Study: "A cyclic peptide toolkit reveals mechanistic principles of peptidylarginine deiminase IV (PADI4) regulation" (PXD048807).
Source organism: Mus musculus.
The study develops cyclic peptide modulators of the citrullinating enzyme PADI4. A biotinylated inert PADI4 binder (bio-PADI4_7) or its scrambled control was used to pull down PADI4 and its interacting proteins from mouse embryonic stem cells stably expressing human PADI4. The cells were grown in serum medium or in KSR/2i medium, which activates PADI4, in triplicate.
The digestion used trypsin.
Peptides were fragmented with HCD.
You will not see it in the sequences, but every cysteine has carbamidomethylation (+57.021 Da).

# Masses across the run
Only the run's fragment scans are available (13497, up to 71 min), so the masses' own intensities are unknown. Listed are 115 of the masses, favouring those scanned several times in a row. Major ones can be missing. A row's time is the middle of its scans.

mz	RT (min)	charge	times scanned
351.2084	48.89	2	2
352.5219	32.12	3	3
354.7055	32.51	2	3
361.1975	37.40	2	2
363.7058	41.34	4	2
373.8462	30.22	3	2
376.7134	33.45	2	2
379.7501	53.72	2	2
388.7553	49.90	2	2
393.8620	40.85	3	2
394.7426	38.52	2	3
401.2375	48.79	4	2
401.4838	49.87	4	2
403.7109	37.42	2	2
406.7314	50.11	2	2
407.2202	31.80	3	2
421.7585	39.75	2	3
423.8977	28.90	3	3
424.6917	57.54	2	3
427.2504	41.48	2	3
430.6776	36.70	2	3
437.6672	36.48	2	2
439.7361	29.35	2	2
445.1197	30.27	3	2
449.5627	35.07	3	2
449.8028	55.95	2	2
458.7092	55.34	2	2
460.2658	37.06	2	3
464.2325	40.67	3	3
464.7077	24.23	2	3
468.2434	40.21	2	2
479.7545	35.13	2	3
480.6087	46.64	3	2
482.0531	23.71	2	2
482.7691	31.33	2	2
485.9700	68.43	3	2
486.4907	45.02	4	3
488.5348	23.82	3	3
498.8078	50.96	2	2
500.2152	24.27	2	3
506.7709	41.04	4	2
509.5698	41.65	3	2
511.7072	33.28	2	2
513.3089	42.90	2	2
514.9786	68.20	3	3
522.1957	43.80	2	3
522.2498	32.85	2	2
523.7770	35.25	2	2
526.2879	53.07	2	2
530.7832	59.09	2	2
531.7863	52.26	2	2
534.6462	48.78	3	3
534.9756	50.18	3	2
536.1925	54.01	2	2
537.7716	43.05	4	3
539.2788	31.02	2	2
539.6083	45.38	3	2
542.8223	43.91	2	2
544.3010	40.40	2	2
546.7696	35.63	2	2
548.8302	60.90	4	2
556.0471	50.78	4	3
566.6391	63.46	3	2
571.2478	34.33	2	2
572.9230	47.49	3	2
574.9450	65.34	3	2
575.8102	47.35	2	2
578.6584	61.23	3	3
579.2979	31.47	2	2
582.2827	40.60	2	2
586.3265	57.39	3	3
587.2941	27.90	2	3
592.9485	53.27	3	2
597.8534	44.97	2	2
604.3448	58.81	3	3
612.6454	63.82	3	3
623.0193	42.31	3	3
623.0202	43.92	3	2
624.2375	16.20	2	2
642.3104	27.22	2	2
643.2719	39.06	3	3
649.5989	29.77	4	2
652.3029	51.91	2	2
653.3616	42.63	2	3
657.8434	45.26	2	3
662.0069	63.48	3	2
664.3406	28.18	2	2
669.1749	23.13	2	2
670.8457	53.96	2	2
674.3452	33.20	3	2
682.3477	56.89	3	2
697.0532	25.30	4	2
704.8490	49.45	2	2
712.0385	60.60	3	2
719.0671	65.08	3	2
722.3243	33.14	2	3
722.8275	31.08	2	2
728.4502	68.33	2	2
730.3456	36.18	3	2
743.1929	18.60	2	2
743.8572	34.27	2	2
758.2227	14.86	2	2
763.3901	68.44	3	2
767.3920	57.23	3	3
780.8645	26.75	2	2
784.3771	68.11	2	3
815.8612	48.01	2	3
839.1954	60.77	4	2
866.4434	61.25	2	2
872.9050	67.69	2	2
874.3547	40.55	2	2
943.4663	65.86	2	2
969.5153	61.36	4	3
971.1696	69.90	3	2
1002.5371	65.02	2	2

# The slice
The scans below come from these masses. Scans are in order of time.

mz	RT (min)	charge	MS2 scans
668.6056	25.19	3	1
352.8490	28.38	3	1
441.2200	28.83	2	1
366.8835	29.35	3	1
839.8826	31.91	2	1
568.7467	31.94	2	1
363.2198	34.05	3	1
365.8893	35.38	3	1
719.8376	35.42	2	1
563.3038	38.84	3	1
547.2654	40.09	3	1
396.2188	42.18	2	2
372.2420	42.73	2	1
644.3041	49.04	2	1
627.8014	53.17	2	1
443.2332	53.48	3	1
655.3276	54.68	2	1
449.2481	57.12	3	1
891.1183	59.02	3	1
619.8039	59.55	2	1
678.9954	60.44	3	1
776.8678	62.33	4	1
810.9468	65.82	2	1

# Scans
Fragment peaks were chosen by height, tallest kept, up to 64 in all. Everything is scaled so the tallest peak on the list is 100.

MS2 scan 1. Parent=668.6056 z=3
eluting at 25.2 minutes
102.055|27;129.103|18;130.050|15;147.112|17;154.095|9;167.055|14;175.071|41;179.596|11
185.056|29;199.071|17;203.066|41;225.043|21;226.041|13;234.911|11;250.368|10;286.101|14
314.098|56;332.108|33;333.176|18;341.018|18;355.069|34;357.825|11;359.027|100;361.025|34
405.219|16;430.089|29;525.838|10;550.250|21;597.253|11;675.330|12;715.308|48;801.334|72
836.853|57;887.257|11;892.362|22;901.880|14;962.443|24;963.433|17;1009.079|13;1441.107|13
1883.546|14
Top hit: DSEAGDGGSEHGTEEAAAGEK
Match probability: 0.90
Alternative assignments: none found
Annotation:
102.055: imm(E)
129.103: y(1)-H2O
147.112: y(1)
175.071: a(2)
185.056: b(2)-H2O
203.066: b(2)
314.098: b(3)-H2O
332.108: b(3)
333.176: y(3)
550.250: y(11)++
675.330: y(7)
715.308: y(15)++
801.334: y(17)++
836.853: y(18)++
892.362: y(19)-H2O++
962.443: y(10)

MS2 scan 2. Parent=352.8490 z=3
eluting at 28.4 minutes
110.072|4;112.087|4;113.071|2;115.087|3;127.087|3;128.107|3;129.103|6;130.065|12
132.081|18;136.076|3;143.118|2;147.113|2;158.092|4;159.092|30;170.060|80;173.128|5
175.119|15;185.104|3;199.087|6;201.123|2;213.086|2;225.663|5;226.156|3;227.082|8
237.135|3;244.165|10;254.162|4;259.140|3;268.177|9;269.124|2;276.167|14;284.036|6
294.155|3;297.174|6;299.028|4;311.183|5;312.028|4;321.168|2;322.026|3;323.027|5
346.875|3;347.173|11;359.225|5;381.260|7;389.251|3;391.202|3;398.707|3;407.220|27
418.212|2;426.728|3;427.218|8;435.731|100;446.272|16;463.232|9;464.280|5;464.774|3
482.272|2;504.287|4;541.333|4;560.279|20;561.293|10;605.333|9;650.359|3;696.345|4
Top hit: WGPRPSSNR
Match probability: 0.99
Alternative assignments: none found
Annotation:
112.087: imm(R-NH3)
158.092: y(1)-NH3
159.092: imm(W)
175.119: y(1)
254.162: internal-PR
311.183: internal-GPR
347.173: prec-NH3+++
398.707: y(7)-NH3++
407.220: y(7)++
426.728: y(8)-H2O++
427.218: y(8)-NH3++
435.731: y(8)++
560.279: y(5)

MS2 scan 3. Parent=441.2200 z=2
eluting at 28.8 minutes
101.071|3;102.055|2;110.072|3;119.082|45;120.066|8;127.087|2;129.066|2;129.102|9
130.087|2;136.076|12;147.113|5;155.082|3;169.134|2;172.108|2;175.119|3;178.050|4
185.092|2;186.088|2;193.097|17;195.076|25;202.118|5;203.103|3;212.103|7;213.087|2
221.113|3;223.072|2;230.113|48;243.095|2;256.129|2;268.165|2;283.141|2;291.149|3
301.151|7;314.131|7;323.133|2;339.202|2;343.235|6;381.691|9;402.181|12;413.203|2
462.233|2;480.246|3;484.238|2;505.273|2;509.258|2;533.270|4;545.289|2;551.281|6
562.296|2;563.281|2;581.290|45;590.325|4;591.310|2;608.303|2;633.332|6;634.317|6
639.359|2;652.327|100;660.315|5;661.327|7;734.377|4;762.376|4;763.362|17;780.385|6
Top hit: TQPSYSAK
Match probability: 0.85
Alternative assignments: none found
Annotation:
101.071: imm(Q)
129.102: y(1)-H2O
130.087: y(1)-NH3
136.076: imm(Y)
147.113: y(1)
185.092: internal-PS
202.118: a(2)
212.103: b(2)-H2O
213.087: b(2)-NH3
230.113: b(2)
381.691: y(7)-H2O++
634.317: y(6)-H2O
652.327: y(6)
762.376: y(7)-H2O
763.362: y(7)-NH3
780.385: y(7)

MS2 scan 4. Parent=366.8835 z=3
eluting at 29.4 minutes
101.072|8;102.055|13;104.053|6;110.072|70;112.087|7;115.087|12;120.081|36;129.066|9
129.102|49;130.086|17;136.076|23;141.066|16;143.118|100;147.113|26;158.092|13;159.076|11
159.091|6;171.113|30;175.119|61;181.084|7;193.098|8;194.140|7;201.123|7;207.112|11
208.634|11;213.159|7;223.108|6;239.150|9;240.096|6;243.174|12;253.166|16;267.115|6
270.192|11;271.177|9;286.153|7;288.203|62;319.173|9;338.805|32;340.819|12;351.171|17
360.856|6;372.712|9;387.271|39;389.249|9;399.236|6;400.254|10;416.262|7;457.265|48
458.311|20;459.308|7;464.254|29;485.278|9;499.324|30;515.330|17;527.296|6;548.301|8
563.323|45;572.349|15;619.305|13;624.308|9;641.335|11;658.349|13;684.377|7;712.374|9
Top hit: LREQGGAVLR
Match probability: 0.99
Alternative assignments: none found
Annotation:
101.072: imm(Q)
102.055: imm(E)
112.087: imm(R-NH3)
158.092: y(1)-NH3
175.119: y(1)
194.140: y(3)++
253.166: b(2)-NH3
270.192: b(2)
271.177: y(2)-NH3
288.203: y(2)
387.271: y(3)
399.236: b(3)
458.311: y(4)
515.330: y(5)
527.296: b(4)
572.349: y(6)
624.308: b(6)-NH3
641.335: b(6)
684.377: a(7)
712.374: b(7)

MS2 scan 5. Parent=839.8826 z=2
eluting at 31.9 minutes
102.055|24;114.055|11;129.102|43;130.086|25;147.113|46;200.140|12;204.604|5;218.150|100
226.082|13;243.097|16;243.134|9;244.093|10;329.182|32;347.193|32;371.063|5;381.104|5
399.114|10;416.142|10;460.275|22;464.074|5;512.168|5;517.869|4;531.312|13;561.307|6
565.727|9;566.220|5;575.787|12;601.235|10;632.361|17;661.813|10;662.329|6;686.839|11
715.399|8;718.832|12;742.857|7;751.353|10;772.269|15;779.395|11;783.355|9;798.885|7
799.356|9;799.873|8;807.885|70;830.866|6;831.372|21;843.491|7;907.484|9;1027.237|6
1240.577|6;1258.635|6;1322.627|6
Top hit: (ac)-AENGDNEKM(ox)TALEAK
Match probability: 0.99
Alternative assignments: none found
Annotation:
102.055: imm(E)
114.055: b(1)
129.102: y(1)-H2O
130.086: y(1)-NH3
147.113: y(1)
200.140: y(2)-H2O
218.150: y(2)
226.082: internal-EN-H2O
243.097: b(2)
243.134: internal-LE
244.093: internal-EN
329.182: y(3)-H2O
347.193: y(3)
416.142: internal-ENGD
460.275: y(4)
512.168: b(5)-NH3
531.312: y(5)
565.727: b(10)-H2O++
566.220: b(10)-NH3++
575.787: y(10)++
601.235: b(11)-H2O++
632.361: y(6)
661.813: y(12)++
686.839: y(13)-CH4SO++
715.399: y(7)-CH4SO
718.832: y(13)++
751.353: y(14)-CH4SO++
772.269: b(7)
779.395: y(7)
783.355: y(14)++
807.885: prec-CH4SO++
830.866: prec-H2O++
831.372: prec-NH3++
843.491: y(8)-CH4SO
907.484: y(8)
1322.627: y(12)

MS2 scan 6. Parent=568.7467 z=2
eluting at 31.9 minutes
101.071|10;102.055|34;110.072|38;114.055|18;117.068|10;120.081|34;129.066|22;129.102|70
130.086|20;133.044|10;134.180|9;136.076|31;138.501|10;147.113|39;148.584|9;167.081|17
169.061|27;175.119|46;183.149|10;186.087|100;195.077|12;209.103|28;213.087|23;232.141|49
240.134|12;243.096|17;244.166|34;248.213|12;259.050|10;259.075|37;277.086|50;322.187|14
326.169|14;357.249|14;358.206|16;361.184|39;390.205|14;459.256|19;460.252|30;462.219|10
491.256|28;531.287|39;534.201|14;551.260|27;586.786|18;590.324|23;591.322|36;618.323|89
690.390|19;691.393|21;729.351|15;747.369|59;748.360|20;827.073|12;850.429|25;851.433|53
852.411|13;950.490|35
Top hit: (ac)-AEM(ox)ESAVEGR
Match probability: 0.99
Alternative assignments: none found
Annotation:
102.055: imm(E)
114.055: b(1)
175.119: y(1)
232.141: y(2)
243.096: b(2)
361.184: y(3)
460.252: y(4)
531.287: y(5)
618.323: y(6)
729.351: y(7)-H2O
747.369: y(7)

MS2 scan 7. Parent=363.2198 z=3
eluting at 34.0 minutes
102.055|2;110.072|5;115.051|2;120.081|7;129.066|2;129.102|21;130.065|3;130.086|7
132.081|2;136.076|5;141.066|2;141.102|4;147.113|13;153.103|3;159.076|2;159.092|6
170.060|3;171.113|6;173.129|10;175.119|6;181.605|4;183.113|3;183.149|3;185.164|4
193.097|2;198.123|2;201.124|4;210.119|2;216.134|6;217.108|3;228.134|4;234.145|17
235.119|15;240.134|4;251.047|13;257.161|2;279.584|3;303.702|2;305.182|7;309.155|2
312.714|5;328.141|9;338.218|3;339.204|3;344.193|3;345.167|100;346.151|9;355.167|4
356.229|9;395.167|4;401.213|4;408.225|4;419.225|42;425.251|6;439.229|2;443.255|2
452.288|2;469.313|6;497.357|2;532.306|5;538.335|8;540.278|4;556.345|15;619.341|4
Top hit: KQVLSLGGASK
Match probability: 0.99
Alternative assignments: none found
Annotation:
129.102: y(1)-H2O
130.086: y(1)-NH3
147.113: y(1)
181.605: y(4)++
210.119: y(5)++
216.134: y(2)-H2O
228.134: internal-LGG
234.145: y(2)
240.134: b(2)-NH3
257.161: b(2)
305.182: y(3)
338.218: b(3)-H2O
339.204: b(3)-NH3
344.193: y(4)-H2O
356.229: b(3)
401.213: y(5)-H2O
419.225: y(5)
452.288: b(4)-NH3
469.313: b(4)
532.306: y(6)
538.335: b(5)-H2O
556.345: b(5)
619.341: y(7)

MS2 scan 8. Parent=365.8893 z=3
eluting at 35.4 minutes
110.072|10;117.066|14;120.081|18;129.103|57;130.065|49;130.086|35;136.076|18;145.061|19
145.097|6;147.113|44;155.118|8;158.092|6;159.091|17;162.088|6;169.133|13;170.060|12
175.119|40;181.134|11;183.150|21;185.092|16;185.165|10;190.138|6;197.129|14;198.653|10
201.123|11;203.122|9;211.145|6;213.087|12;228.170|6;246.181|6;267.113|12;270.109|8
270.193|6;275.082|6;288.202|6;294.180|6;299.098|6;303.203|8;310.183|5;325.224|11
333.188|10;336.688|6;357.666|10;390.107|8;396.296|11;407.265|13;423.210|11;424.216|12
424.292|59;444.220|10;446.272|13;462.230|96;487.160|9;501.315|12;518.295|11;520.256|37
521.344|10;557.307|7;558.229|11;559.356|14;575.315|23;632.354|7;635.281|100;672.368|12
Top hit: KVPVPIGTER
Match probability: 0.99
Alternative assignments: none found
Annotation:
158.092: y(1)-NH3
175.119: y(1)
211.145: b(2)-NH3
228.170: b(2)
294.180: internal-PVP
325.224: b(3)
336.688: y(6)++
396.296: a(4)
407.265: b(4)-NH3
424.292: b(4)
444.220: y(4)-H2O
462.230: y(4)
521.344: b(5)
557.307: y(5)-H2O
575.315: y(5)
672.368: y(6)

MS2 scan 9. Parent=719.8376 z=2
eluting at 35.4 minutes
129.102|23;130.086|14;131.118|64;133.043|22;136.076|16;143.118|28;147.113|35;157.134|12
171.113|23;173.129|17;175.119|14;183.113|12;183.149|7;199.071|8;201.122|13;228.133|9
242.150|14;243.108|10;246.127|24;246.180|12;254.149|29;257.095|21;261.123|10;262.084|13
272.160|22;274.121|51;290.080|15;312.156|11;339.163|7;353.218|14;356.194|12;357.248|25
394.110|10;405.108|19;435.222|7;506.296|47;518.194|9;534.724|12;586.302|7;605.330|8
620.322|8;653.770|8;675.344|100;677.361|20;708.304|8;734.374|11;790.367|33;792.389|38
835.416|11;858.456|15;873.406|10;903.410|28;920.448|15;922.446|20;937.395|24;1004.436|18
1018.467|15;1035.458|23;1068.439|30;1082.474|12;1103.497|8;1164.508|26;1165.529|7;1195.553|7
Top hit: AVTVMM(ox)DPSSTQR
Match probability: 0.95
Alternative assignments: none found
Annotation:
143.118: a(2)
171.113: b(2)
175.119: y(1)
254.149: b(3)-H2O
272.160: b(3)
353.218: b(4)-H2O
394.110: internal-MM(ox)D
534.724: y(9)++
675.344: y(6)
790.367: y(7)
873.406: y(8)-CH4SO
937.395: y(8)
1035.458: b(10)
1068.439: y(9)

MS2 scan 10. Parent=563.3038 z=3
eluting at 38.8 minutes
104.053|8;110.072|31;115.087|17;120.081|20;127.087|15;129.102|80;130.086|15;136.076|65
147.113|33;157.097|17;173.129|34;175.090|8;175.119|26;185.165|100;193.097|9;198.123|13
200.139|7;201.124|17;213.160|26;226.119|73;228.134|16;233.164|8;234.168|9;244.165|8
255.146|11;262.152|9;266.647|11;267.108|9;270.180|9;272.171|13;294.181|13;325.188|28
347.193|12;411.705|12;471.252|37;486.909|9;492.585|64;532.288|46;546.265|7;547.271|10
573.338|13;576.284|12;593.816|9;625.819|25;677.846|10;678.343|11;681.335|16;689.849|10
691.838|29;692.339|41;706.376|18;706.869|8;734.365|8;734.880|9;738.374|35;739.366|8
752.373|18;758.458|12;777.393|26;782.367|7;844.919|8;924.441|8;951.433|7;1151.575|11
Top hit: VIPQVTVEM(ox)KAEAEK
Match probability: 0.99
Alternative assignments: none found
Annotation:
104.053: imm(M)
129.102: y(1)-H2O
130.086: y(1)-NH3
147.113: y(1)
185.165: a(2)
213.160: b(2)
325.188: internal-PQV
347.193: y(3)
411.705: y(7)++
492.585: y(13)+++
547.271: y(5)
576.284: y(10)++
593.816: y(11)-CH4SO++
625.819: y(11)++
681.335: y(12)-NH3++
689.849: y(12)++
706.376: y(13)-CH4SO++
738.374: y(13)++

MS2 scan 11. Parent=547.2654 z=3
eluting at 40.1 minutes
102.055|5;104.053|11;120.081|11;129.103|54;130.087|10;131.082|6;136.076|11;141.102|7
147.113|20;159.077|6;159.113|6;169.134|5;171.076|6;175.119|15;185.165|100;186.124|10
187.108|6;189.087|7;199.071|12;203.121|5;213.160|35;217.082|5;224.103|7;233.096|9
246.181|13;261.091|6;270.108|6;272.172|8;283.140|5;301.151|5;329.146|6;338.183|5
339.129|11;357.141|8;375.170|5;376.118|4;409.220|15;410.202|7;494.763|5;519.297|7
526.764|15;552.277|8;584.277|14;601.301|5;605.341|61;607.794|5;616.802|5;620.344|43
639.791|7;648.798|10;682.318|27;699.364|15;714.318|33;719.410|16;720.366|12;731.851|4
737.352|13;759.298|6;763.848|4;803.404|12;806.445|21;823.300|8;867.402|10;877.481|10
Top hit: LVMEDGKM(ox)DPVAYR
Match probability: 0.99
Alternative assignments: none found
Annotation:
102.055: imm(E)
104.053: imm(M)
136.076: imm(Y)
175.119: y(1)
185.165: a(2)
186.124: internal-GK
213.160: b(2)
233.096: internal-ME-CO
261.091: internal-ME
301.151: internal-DGK
338.183: y(2)
376.118: internal-MED
409.220: y(3)
494.763: y(9)-CH4SO++
526.764: y(9)++
552.277: y(10)-CH4SO++
584.277: y(10)++
605.341: y(5)
616.802: y(11)-CH4SO++
639.791: y(11)-H2O++
648.798: y(11)++
682.318: y(12)-CH4SO++
714.318: y(12)++
720.366: y(6)
731.851: y(13)-CH4SO++
763.848: y(13)++
803.404: y(7)-CH4SO
867.402: y(7)

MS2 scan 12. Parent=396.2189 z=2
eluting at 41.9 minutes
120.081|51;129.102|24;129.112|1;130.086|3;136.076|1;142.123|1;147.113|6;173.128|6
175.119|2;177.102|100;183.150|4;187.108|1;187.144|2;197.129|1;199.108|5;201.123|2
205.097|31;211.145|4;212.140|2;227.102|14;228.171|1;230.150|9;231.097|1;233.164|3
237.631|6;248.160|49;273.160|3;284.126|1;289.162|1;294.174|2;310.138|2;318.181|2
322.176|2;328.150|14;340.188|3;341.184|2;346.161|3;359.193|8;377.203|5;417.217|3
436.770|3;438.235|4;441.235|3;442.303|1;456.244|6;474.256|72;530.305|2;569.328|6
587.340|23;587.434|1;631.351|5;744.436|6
Top hit: GFLPETK
Match probability: 0.99
Alternative assignments: none found
Annotation:
120.081: imm(F)
129.102: y(1)-H2O
130.086: y(1)-NH3
147.113: y(1)
177.102: a(2)
183.150: internal-LP-CO
199.108: internal-PE-CO
205.097: b(2)
211.145: internal-LP
227.102: internal-PE
230.150: y(2)-H2O
231.097: internal-ET
237.631: y(4)++
248.160: y(2)
294.174: y(5)++
310.138: internal-PET-H2O
318.181: b(3)
322.176: internal-LPE-H2O
328.150: internal-PET
340.188: internal-LPE
359.193: y(3)-H2O
377.203: y(3)
441.235: internal-LPET
456.244: y(4)-H2O
474.256: y(4)
569.328: y(5)-H2O
587.340: y(5)

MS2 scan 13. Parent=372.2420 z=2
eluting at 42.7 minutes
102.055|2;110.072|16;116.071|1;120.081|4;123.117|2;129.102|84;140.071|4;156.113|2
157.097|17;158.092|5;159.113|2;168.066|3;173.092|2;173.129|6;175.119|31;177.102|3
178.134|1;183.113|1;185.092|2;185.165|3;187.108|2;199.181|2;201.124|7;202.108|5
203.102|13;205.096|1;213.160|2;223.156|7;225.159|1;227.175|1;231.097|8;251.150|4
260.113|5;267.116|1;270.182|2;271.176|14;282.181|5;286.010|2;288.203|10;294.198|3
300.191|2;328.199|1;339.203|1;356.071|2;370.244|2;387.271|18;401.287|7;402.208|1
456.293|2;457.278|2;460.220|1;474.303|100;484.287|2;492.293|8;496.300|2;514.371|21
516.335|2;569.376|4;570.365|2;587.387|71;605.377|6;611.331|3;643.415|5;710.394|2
Top hit: GVISVIR
Match probability: 0.85
Alternative assignments: GVISVLR 0.10
The sequence fits with Ile and with Leu.
Annotation for the first candidate:
129.102: a(2)
157.097: b(2)
158.092: y(1)-NH3
159.113: internal-SV-CO
173.129: internal-IS-CO
175.119: y(1)
183.113: internal-IS-H2O
185.165: internal-VI-CO
187.108: internal-SV
201.124: internal-IS
213.160: internal-VI
270.182: b(3)
271.176: y(2)-NH3
282.181: internal-VIS-H2O
288.203: y(2)
294.198: y(5)++
300.191: internal-VIS
339.203: b(4)-H2O
370.244: y(3)-NH3
387.271: y(3)
456.293: y(4)-H2O
457.278: y(4)-NH3
474.303: y(4)
570.365: y(5)-NH3
587.387: y(5)

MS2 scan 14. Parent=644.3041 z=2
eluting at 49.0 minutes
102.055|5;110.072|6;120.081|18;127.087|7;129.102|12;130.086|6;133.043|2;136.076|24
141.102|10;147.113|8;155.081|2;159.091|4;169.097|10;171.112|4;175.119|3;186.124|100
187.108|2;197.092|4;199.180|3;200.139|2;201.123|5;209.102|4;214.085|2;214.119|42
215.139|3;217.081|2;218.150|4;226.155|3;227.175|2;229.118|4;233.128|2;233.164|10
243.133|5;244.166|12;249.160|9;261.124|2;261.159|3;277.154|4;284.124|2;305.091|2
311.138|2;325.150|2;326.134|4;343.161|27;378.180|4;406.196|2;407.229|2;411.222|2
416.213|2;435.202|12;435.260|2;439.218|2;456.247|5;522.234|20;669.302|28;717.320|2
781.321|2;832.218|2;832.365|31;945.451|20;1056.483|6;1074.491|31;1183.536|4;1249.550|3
Top hit: NVELYFSGCAK
Match probability: 0.99
Alternative assignments: none found
Annotation:
102.055: imm(E)
120.081: imm(F)
129.102: y(1)-H2O
130.086: y(1)-NH3
133.043: imm(C(cam))
136.076: imm(Y)
147.113: y(1)
186.124: a(2)
197.092: b(2)-NH3
200.139: y(2)-H2O
201.123: y(2)-NH3
214.119: b(2)
215.139: internal-EL-CO
218.150: y(2)
229.118: internal-VE
243.133: internal-EL
249.160: internal-LY-CO
277.154: internal-LY
305.091: internal-SGC
311.138: internal-YF
325.150: b(3)-H2O
326.134: b(3)-NH3
343.161: b(3)
378.180: y(3)
406.196: internal-ELY
435.202: y(4)
439.218: b(4)-NH3
456.247: b(4)
522.234: y(5)
669.302: y(6)
832.365: y(7)
945.451: y(8)
1056.483: y(9)-H2O
1074.491: y(9)

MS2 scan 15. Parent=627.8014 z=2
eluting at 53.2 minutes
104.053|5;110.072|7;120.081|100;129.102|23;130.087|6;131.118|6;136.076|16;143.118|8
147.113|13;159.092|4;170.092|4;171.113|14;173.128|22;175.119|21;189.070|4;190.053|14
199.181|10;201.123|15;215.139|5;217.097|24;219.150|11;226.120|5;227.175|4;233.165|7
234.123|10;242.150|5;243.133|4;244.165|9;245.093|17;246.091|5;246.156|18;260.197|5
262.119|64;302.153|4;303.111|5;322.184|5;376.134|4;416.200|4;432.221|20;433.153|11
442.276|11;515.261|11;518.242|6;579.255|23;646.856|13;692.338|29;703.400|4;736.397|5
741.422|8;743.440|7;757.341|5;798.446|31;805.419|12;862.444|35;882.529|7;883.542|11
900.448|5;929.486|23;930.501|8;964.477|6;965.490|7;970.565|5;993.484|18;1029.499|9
Top hit: FNMGLLM(ox)GEAR
Match probability: 0.99
Alternative assignments: none found
Annotation:
104.053: imm(M)
120.081: imm(F)
143.118: internal-GL-CO
171.113: internal-GL
175.119: y(1)
189.070: internal-MG
199.181: internal-LL-CO
227.175: internal-LL
234.123: a(2)
245.093: b(2)-NH3
246.091: internal-NM
246.156: y(2)
262.119: b(2)
302.153: internal-MGL
303.111: internal-NMG
376.134: b(3)-NH3
432.221: y(4)
433.153: b(4)-NH3
579.255: y(5)
692.338: y(6)
741.422: y(7)-CH4SO
798.446: y(8)-CH4SO
805.419: y(7)
862.444: y(8)
929.486: y(9)-CH4SO
993.484: y(9)

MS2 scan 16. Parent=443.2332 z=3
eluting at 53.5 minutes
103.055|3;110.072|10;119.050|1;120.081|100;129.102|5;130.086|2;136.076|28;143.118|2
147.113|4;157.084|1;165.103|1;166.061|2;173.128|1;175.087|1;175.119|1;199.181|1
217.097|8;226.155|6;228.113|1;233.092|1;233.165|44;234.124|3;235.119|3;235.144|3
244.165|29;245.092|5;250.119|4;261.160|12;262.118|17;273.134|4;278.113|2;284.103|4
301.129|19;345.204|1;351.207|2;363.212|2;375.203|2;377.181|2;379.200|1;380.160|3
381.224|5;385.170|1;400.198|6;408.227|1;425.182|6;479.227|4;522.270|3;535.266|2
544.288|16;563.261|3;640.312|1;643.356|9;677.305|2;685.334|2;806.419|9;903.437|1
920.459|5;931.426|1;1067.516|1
Top hit: FIFNYVYHPK
Match probability: 0.99
Alternative assignments: none found
Annotation:
110.072: imm(H)
120.081: imm(F)
129.102: y(1)-H2O
130.086: y(1)-NH3
136.076: imm(Y)
147.113: y(1)
226.155: y(2)-H2O
233.165: a(2)
234.124: internal-FN-CO
235.119: internal-HP
244.165: y(2)
250.119: internal-NY-CO
261.160: b(2)
262.118: internal-FN
273.134: internal-YH-CO
278.113: internal-NY
301.129: internal-YH
363.212: y(3)-H2O
375.203: internal-IFN
377.181: internal-NYV
381.224: y(3)
400.198: internal-VYH
408.227: b(3)
425.182: internal-FNY
522.270: b(4)
544.288: y(4)
563.261: internal-YVYH
643.356: y(5)
685.334: b(5)
806.419: y(6)
903.437: y(7)-NH3
920.459: y(7)

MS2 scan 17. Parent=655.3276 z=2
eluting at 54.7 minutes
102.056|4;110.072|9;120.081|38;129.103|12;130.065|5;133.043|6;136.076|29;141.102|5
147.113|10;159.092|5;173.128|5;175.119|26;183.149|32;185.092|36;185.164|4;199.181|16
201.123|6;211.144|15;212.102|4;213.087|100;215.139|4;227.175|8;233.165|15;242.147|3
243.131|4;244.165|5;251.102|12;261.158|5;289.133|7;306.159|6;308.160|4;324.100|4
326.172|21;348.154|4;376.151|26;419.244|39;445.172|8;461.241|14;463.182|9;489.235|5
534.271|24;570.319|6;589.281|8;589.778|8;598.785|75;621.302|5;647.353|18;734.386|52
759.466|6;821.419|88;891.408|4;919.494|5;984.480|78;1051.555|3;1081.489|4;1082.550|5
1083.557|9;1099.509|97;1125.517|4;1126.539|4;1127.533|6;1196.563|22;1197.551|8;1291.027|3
Top hit: LPDYSSIDIMR
Match probability: 0.99
Alternative assignments: none found
Annotation:
136.076: imm(Y)
173.128: internal-SI-CO
175.119: y(1)
183.149: a(2)
185.092: internal-PD-CO
201.123: internal-SI
211.144: b(2)
213.087: internal-PD
251.102: internal-YS
289.133: y(2)-NH3
306.159: y(2)
308.160: b(3)-H2O
326.172: b(3)
376.151: internal-PDY
419.244: y(3)
461.241: a(4)
463.182: internal-PDYS
489.235: b(4)
534.271: y(4)
589.778: y(10)-H2O++
598.785: y(10)++
647.353: y(5)
734.386: y(6)
821.419: y(7)
891.408: b(8)
984.480: y(8)
1081.489: y(9)-H2O
1099.509: y(9)
1196.563: y(10)

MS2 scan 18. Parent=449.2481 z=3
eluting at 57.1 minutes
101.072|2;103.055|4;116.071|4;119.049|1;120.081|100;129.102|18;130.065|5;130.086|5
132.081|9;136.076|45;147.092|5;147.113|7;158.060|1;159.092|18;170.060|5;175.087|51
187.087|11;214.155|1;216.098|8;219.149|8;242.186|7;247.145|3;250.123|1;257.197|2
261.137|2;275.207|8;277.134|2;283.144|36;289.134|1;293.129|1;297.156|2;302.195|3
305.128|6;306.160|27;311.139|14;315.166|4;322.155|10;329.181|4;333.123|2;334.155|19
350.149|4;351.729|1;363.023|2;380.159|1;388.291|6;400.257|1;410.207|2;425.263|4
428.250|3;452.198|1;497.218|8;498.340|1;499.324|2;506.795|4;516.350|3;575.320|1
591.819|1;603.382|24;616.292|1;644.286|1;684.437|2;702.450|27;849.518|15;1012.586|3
Top hit: FWYFVSQLKK
Match probability: 0.99
Alternative assignments: none found
Annotation:
101.072: imm(Q)
120.081: imm(F)
129.102: y(1)-H2O
130.086: y(1)-NH3
136.076: imm(Y)
147.113: y(1)
159.092: imm(W)
216.098: internal-SQ
219.149: internal-FV-CO
242.186: internal-LK
247.145: internal-FV
257.197: y(2)-H2O
275.207: y(2)
283.144: internal-YF-CO
297.156: internal-VSQ-H2O
302.195: y(5)++
306.160: a(2)
311.139: internal-YF
315.166: internal-VSQ
322.155: internal-WY-CO
329.181: internal-SQL
334.155: b(2)
350.149: internal-WY
351.729: y(6)++
388.291: y(3)
410.207: internal-YFV
425.263: y(7)++
428.250: internal-VSQL
497.218: b(3)
498.340: y(4)-H2O
499.324: y(4)-NH3
506.795: y(8)++
516.350: y(4)
603.382: y(5)
616.292: a(4)
644.286: b(4)
684.437: y(6)-H2O
702.450: y(6)
849.518: y(7)
1012.586: y(8)

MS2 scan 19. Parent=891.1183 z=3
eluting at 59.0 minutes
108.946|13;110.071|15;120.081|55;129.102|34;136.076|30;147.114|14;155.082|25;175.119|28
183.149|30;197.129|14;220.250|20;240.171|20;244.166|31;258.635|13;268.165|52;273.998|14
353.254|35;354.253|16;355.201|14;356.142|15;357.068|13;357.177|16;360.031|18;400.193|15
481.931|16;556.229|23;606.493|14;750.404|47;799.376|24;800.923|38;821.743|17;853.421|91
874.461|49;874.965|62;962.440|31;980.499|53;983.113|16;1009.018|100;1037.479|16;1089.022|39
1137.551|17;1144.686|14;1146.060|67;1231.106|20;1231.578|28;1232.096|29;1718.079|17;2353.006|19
Top hit: LPGINCGPDFTPSFANLGRPALSNR
Match probability: 0.90
Alternative assignments: none found
Annotation:
120.081: imm(F)
155.082: internal-PG
175.119: y(1)
183.149: a(2)
240.171: a(3)
268.165: b(3)
750.404: y(14)++
800.923: y(15)++
853.421: y(24)+++
874.461: y(16)++
874.965: y(16)++ M+1
980.499: y(18)++
1009.018: y(19)++
1089.022: y(20)++
1137.551: y(21)-NH3++
1146.060: y(21)++
1231.106: y(23)++

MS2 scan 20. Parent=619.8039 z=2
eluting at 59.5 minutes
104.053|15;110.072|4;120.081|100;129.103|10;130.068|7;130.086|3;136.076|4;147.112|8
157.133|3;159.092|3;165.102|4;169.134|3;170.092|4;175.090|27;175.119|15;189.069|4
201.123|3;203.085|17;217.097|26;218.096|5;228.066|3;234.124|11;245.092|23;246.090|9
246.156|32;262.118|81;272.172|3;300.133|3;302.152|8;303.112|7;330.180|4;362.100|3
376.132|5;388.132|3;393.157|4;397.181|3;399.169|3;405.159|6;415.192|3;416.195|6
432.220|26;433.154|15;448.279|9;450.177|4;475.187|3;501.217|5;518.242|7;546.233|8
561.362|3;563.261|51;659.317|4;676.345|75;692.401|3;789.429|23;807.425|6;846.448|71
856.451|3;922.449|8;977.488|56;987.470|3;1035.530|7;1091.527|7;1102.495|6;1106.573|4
Relative to scan 15, this peptide measures about 15.99 Da lighter. Recurring here: scan 15's b(2), y(1), y(2) and y(4). Moved by the same mass: scan 15's y(7) to 789.429, y(8) to 846.448, y(9) to 977.488.
Top hit: FNMGLLMGEAR
Match probability: 0.99
Alternative assignments: none found
Annotation:
104.053: imm(M)
120.081: imm(F)
175.119: y(1)
189.069: internal-MG
218.096: internal-NM-CO
234.124: a(2)
245.092: b(2)-NH3
246.090: internal-NM
246.156: y(2)
262.118: b(2)
302.152: internal-MGL
303.112: internal-NMG
376.132: b(3)-NH3
393.157: b(3)
415.192: y(4)-NH3
416.195: internal-NMGL
432.220: y(4)
433.154: b(4)-NH3
450.177: b(4)
546.233: b(5)-NH3
563.261: b(5)
659.317: b(6)-NH3
676.345: b(6)
789.429: y(7)
846.448: y(8)
977.488: y(9)
1091.527: y(10)

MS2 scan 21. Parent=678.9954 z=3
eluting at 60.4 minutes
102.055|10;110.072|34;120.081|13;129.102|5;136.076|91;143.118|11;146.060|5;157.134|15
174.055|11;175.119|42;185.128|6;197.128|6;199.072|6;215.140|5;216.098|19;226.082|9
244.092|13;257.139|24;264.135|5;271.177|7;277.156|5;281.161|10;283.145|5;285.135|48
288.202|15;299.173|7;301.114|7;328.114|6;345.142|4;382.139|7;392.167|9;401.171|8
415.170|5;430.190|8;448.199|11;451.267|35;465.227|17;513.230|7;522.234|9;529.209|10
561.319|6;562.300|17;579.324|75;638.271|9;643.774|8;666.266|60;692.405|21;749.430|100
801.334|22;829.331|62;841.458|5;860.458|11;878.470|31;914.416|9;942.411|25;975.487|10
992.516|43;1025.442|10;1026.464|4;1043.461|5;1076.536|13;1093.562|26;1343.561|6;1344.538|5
Top hit: TFSFCGTIEYMAPEIIR
Match probability: 0.90
Alternative assignments: none found
Annotation:
102.055: imm(E)
120.081: imm(F)
136.076: imm(Y)
175.119: y(1)
271.177: y(2)-NH3
288.202: y(2)
801.334: b(7)
914.416: b(8)
975.487: y(8)-NH3
992.516: y(8)
1025.442: b(9)-H2O
1043.461: b(9)

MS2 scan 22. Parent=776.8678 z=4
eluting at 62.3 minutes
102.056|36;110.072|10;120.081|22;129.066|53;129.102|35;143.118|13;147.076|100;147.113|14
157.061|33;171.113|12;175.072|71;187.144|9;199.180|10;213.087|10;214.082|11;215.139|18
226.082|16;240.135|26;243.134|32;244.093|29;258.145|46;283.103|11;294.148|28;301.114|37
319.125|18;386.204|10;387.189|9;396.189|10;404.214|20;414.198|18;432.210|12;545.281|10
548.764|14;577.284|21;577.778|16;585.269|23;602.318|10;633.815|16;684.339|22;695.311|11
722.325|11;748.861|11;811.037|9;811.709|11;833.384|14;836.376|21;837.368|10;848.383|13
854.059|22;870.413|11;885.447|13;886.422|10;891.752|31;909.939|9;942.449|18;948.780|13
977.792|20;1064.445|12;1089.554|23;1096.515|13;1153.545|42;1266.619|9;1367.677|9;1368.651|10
Top hit: SSSGLLEW(diox)DSKSDALETLGFLNHYQM(ox)K
Match probability: 0.75
Alternative assignments: none found
Annotation:
102.056: imm(E)
110.072: imm(H)
120.081: imm(F)
129.102: y(1)-H2O
143.118: internal-GL-CO
147.076: a(2)
147.113: y(1)
157.061: b(2)-H2O
171.113: internal-GL
175.072: b(2)
187.144: internal-TL-CO
215.139: internal-TL
240.135: internal-SGL-H2O
243.134: internal-LE
244.093: b(3)-H2O
258.145: internal-SGL
294.148: y(2)
301.114: b(4)-H2O
319.125: b(4)
387.189: internal-SDAL
404.214: a(5)
414.198: b(5)-H2O
432.210: b(5)
548.764: y(8)++
577.284: y(9)++
585.269: y(4)
633.815: y(10)++
684.339: y(11)++
722.325: y(5)
748.861: y(12)++
811.037: y(20)+++
836.376: y(6)
854.059: y(21)+++
891.752: y(22)+++
1096.515: y(8)
1153.545: y(9)
1266.619: y(10)
1367.677: y(11)

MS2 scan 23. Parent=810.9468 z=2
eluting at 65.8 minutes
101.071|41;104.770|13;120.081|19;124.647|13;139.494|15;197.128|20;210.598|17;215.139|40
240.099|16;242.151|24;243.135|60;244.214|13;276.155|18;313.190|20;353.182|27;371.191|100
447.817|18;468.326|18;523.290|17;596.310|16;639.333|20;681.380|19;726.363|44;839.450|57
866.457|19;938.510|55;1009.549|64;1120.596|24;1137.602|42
Top hit: LEQLQAVLSSYLEK
Match probability: 0.99
Alternative assignments: none found
Annotation:
101.071: imm(Q)
215.139: a(2)
242.151: internal-QL
243.135: b(2)
276.155: y(2)
353.182: b(3)-H2O
371.191: b(3)
639.333: y(5)
726.363: y(6)
839.450: y(7)
938.510: y(8)
1009.549: y(9)
1120.596: y(10)-NH3
1137.602: y(10)

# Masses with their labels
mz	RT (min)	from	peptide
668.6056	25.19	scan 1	DSEAGDGGSEHGTEEAAAGEK
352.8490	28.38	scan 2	WGPRPSSNR
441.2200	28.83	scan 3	TQPSYSAK
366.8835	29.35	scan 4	LREQGGAVLR
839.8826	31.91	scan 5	(ac)-AENGDNEKM(ox)TALEAK
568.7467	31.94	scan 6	(ac)-AEM(ox)ESAVEGR
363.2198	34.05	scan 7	KQVLSLGGASK
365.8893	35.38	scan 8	KVPVPIGTER
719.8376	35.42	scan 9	AVTVMM(ox)DPSSTQR
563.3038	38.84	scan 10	VIPQVTVEM(ox)KAEAEK
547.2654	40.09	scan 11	LVMEDGKM(ox)DPVAYR
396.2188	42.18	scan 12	GFLPETK
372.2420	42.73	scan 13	GVISVIR
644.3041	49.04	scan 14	NVELYFSGCAK
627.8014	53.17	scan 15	FNMGLLM(ox)GEAR
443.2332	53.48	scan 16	FIFNYVYHPK
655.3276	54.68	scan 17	LPDYSSIDIMR
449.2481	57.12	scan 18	FWYFVSQLKK
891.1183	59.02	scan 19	LPGINCGPDFTPSFANLGRPALSNR
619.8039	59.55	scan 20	FNMGLLMGEAR
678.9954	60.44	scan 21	TFSFCGTIEYMAPEIIR
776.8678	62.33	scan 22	SSSGLLEW(diox)DSKSDALETLGFLNHYQM(ox)K (uncertain)
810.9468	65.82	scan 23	LEQLQAVLSSYLEK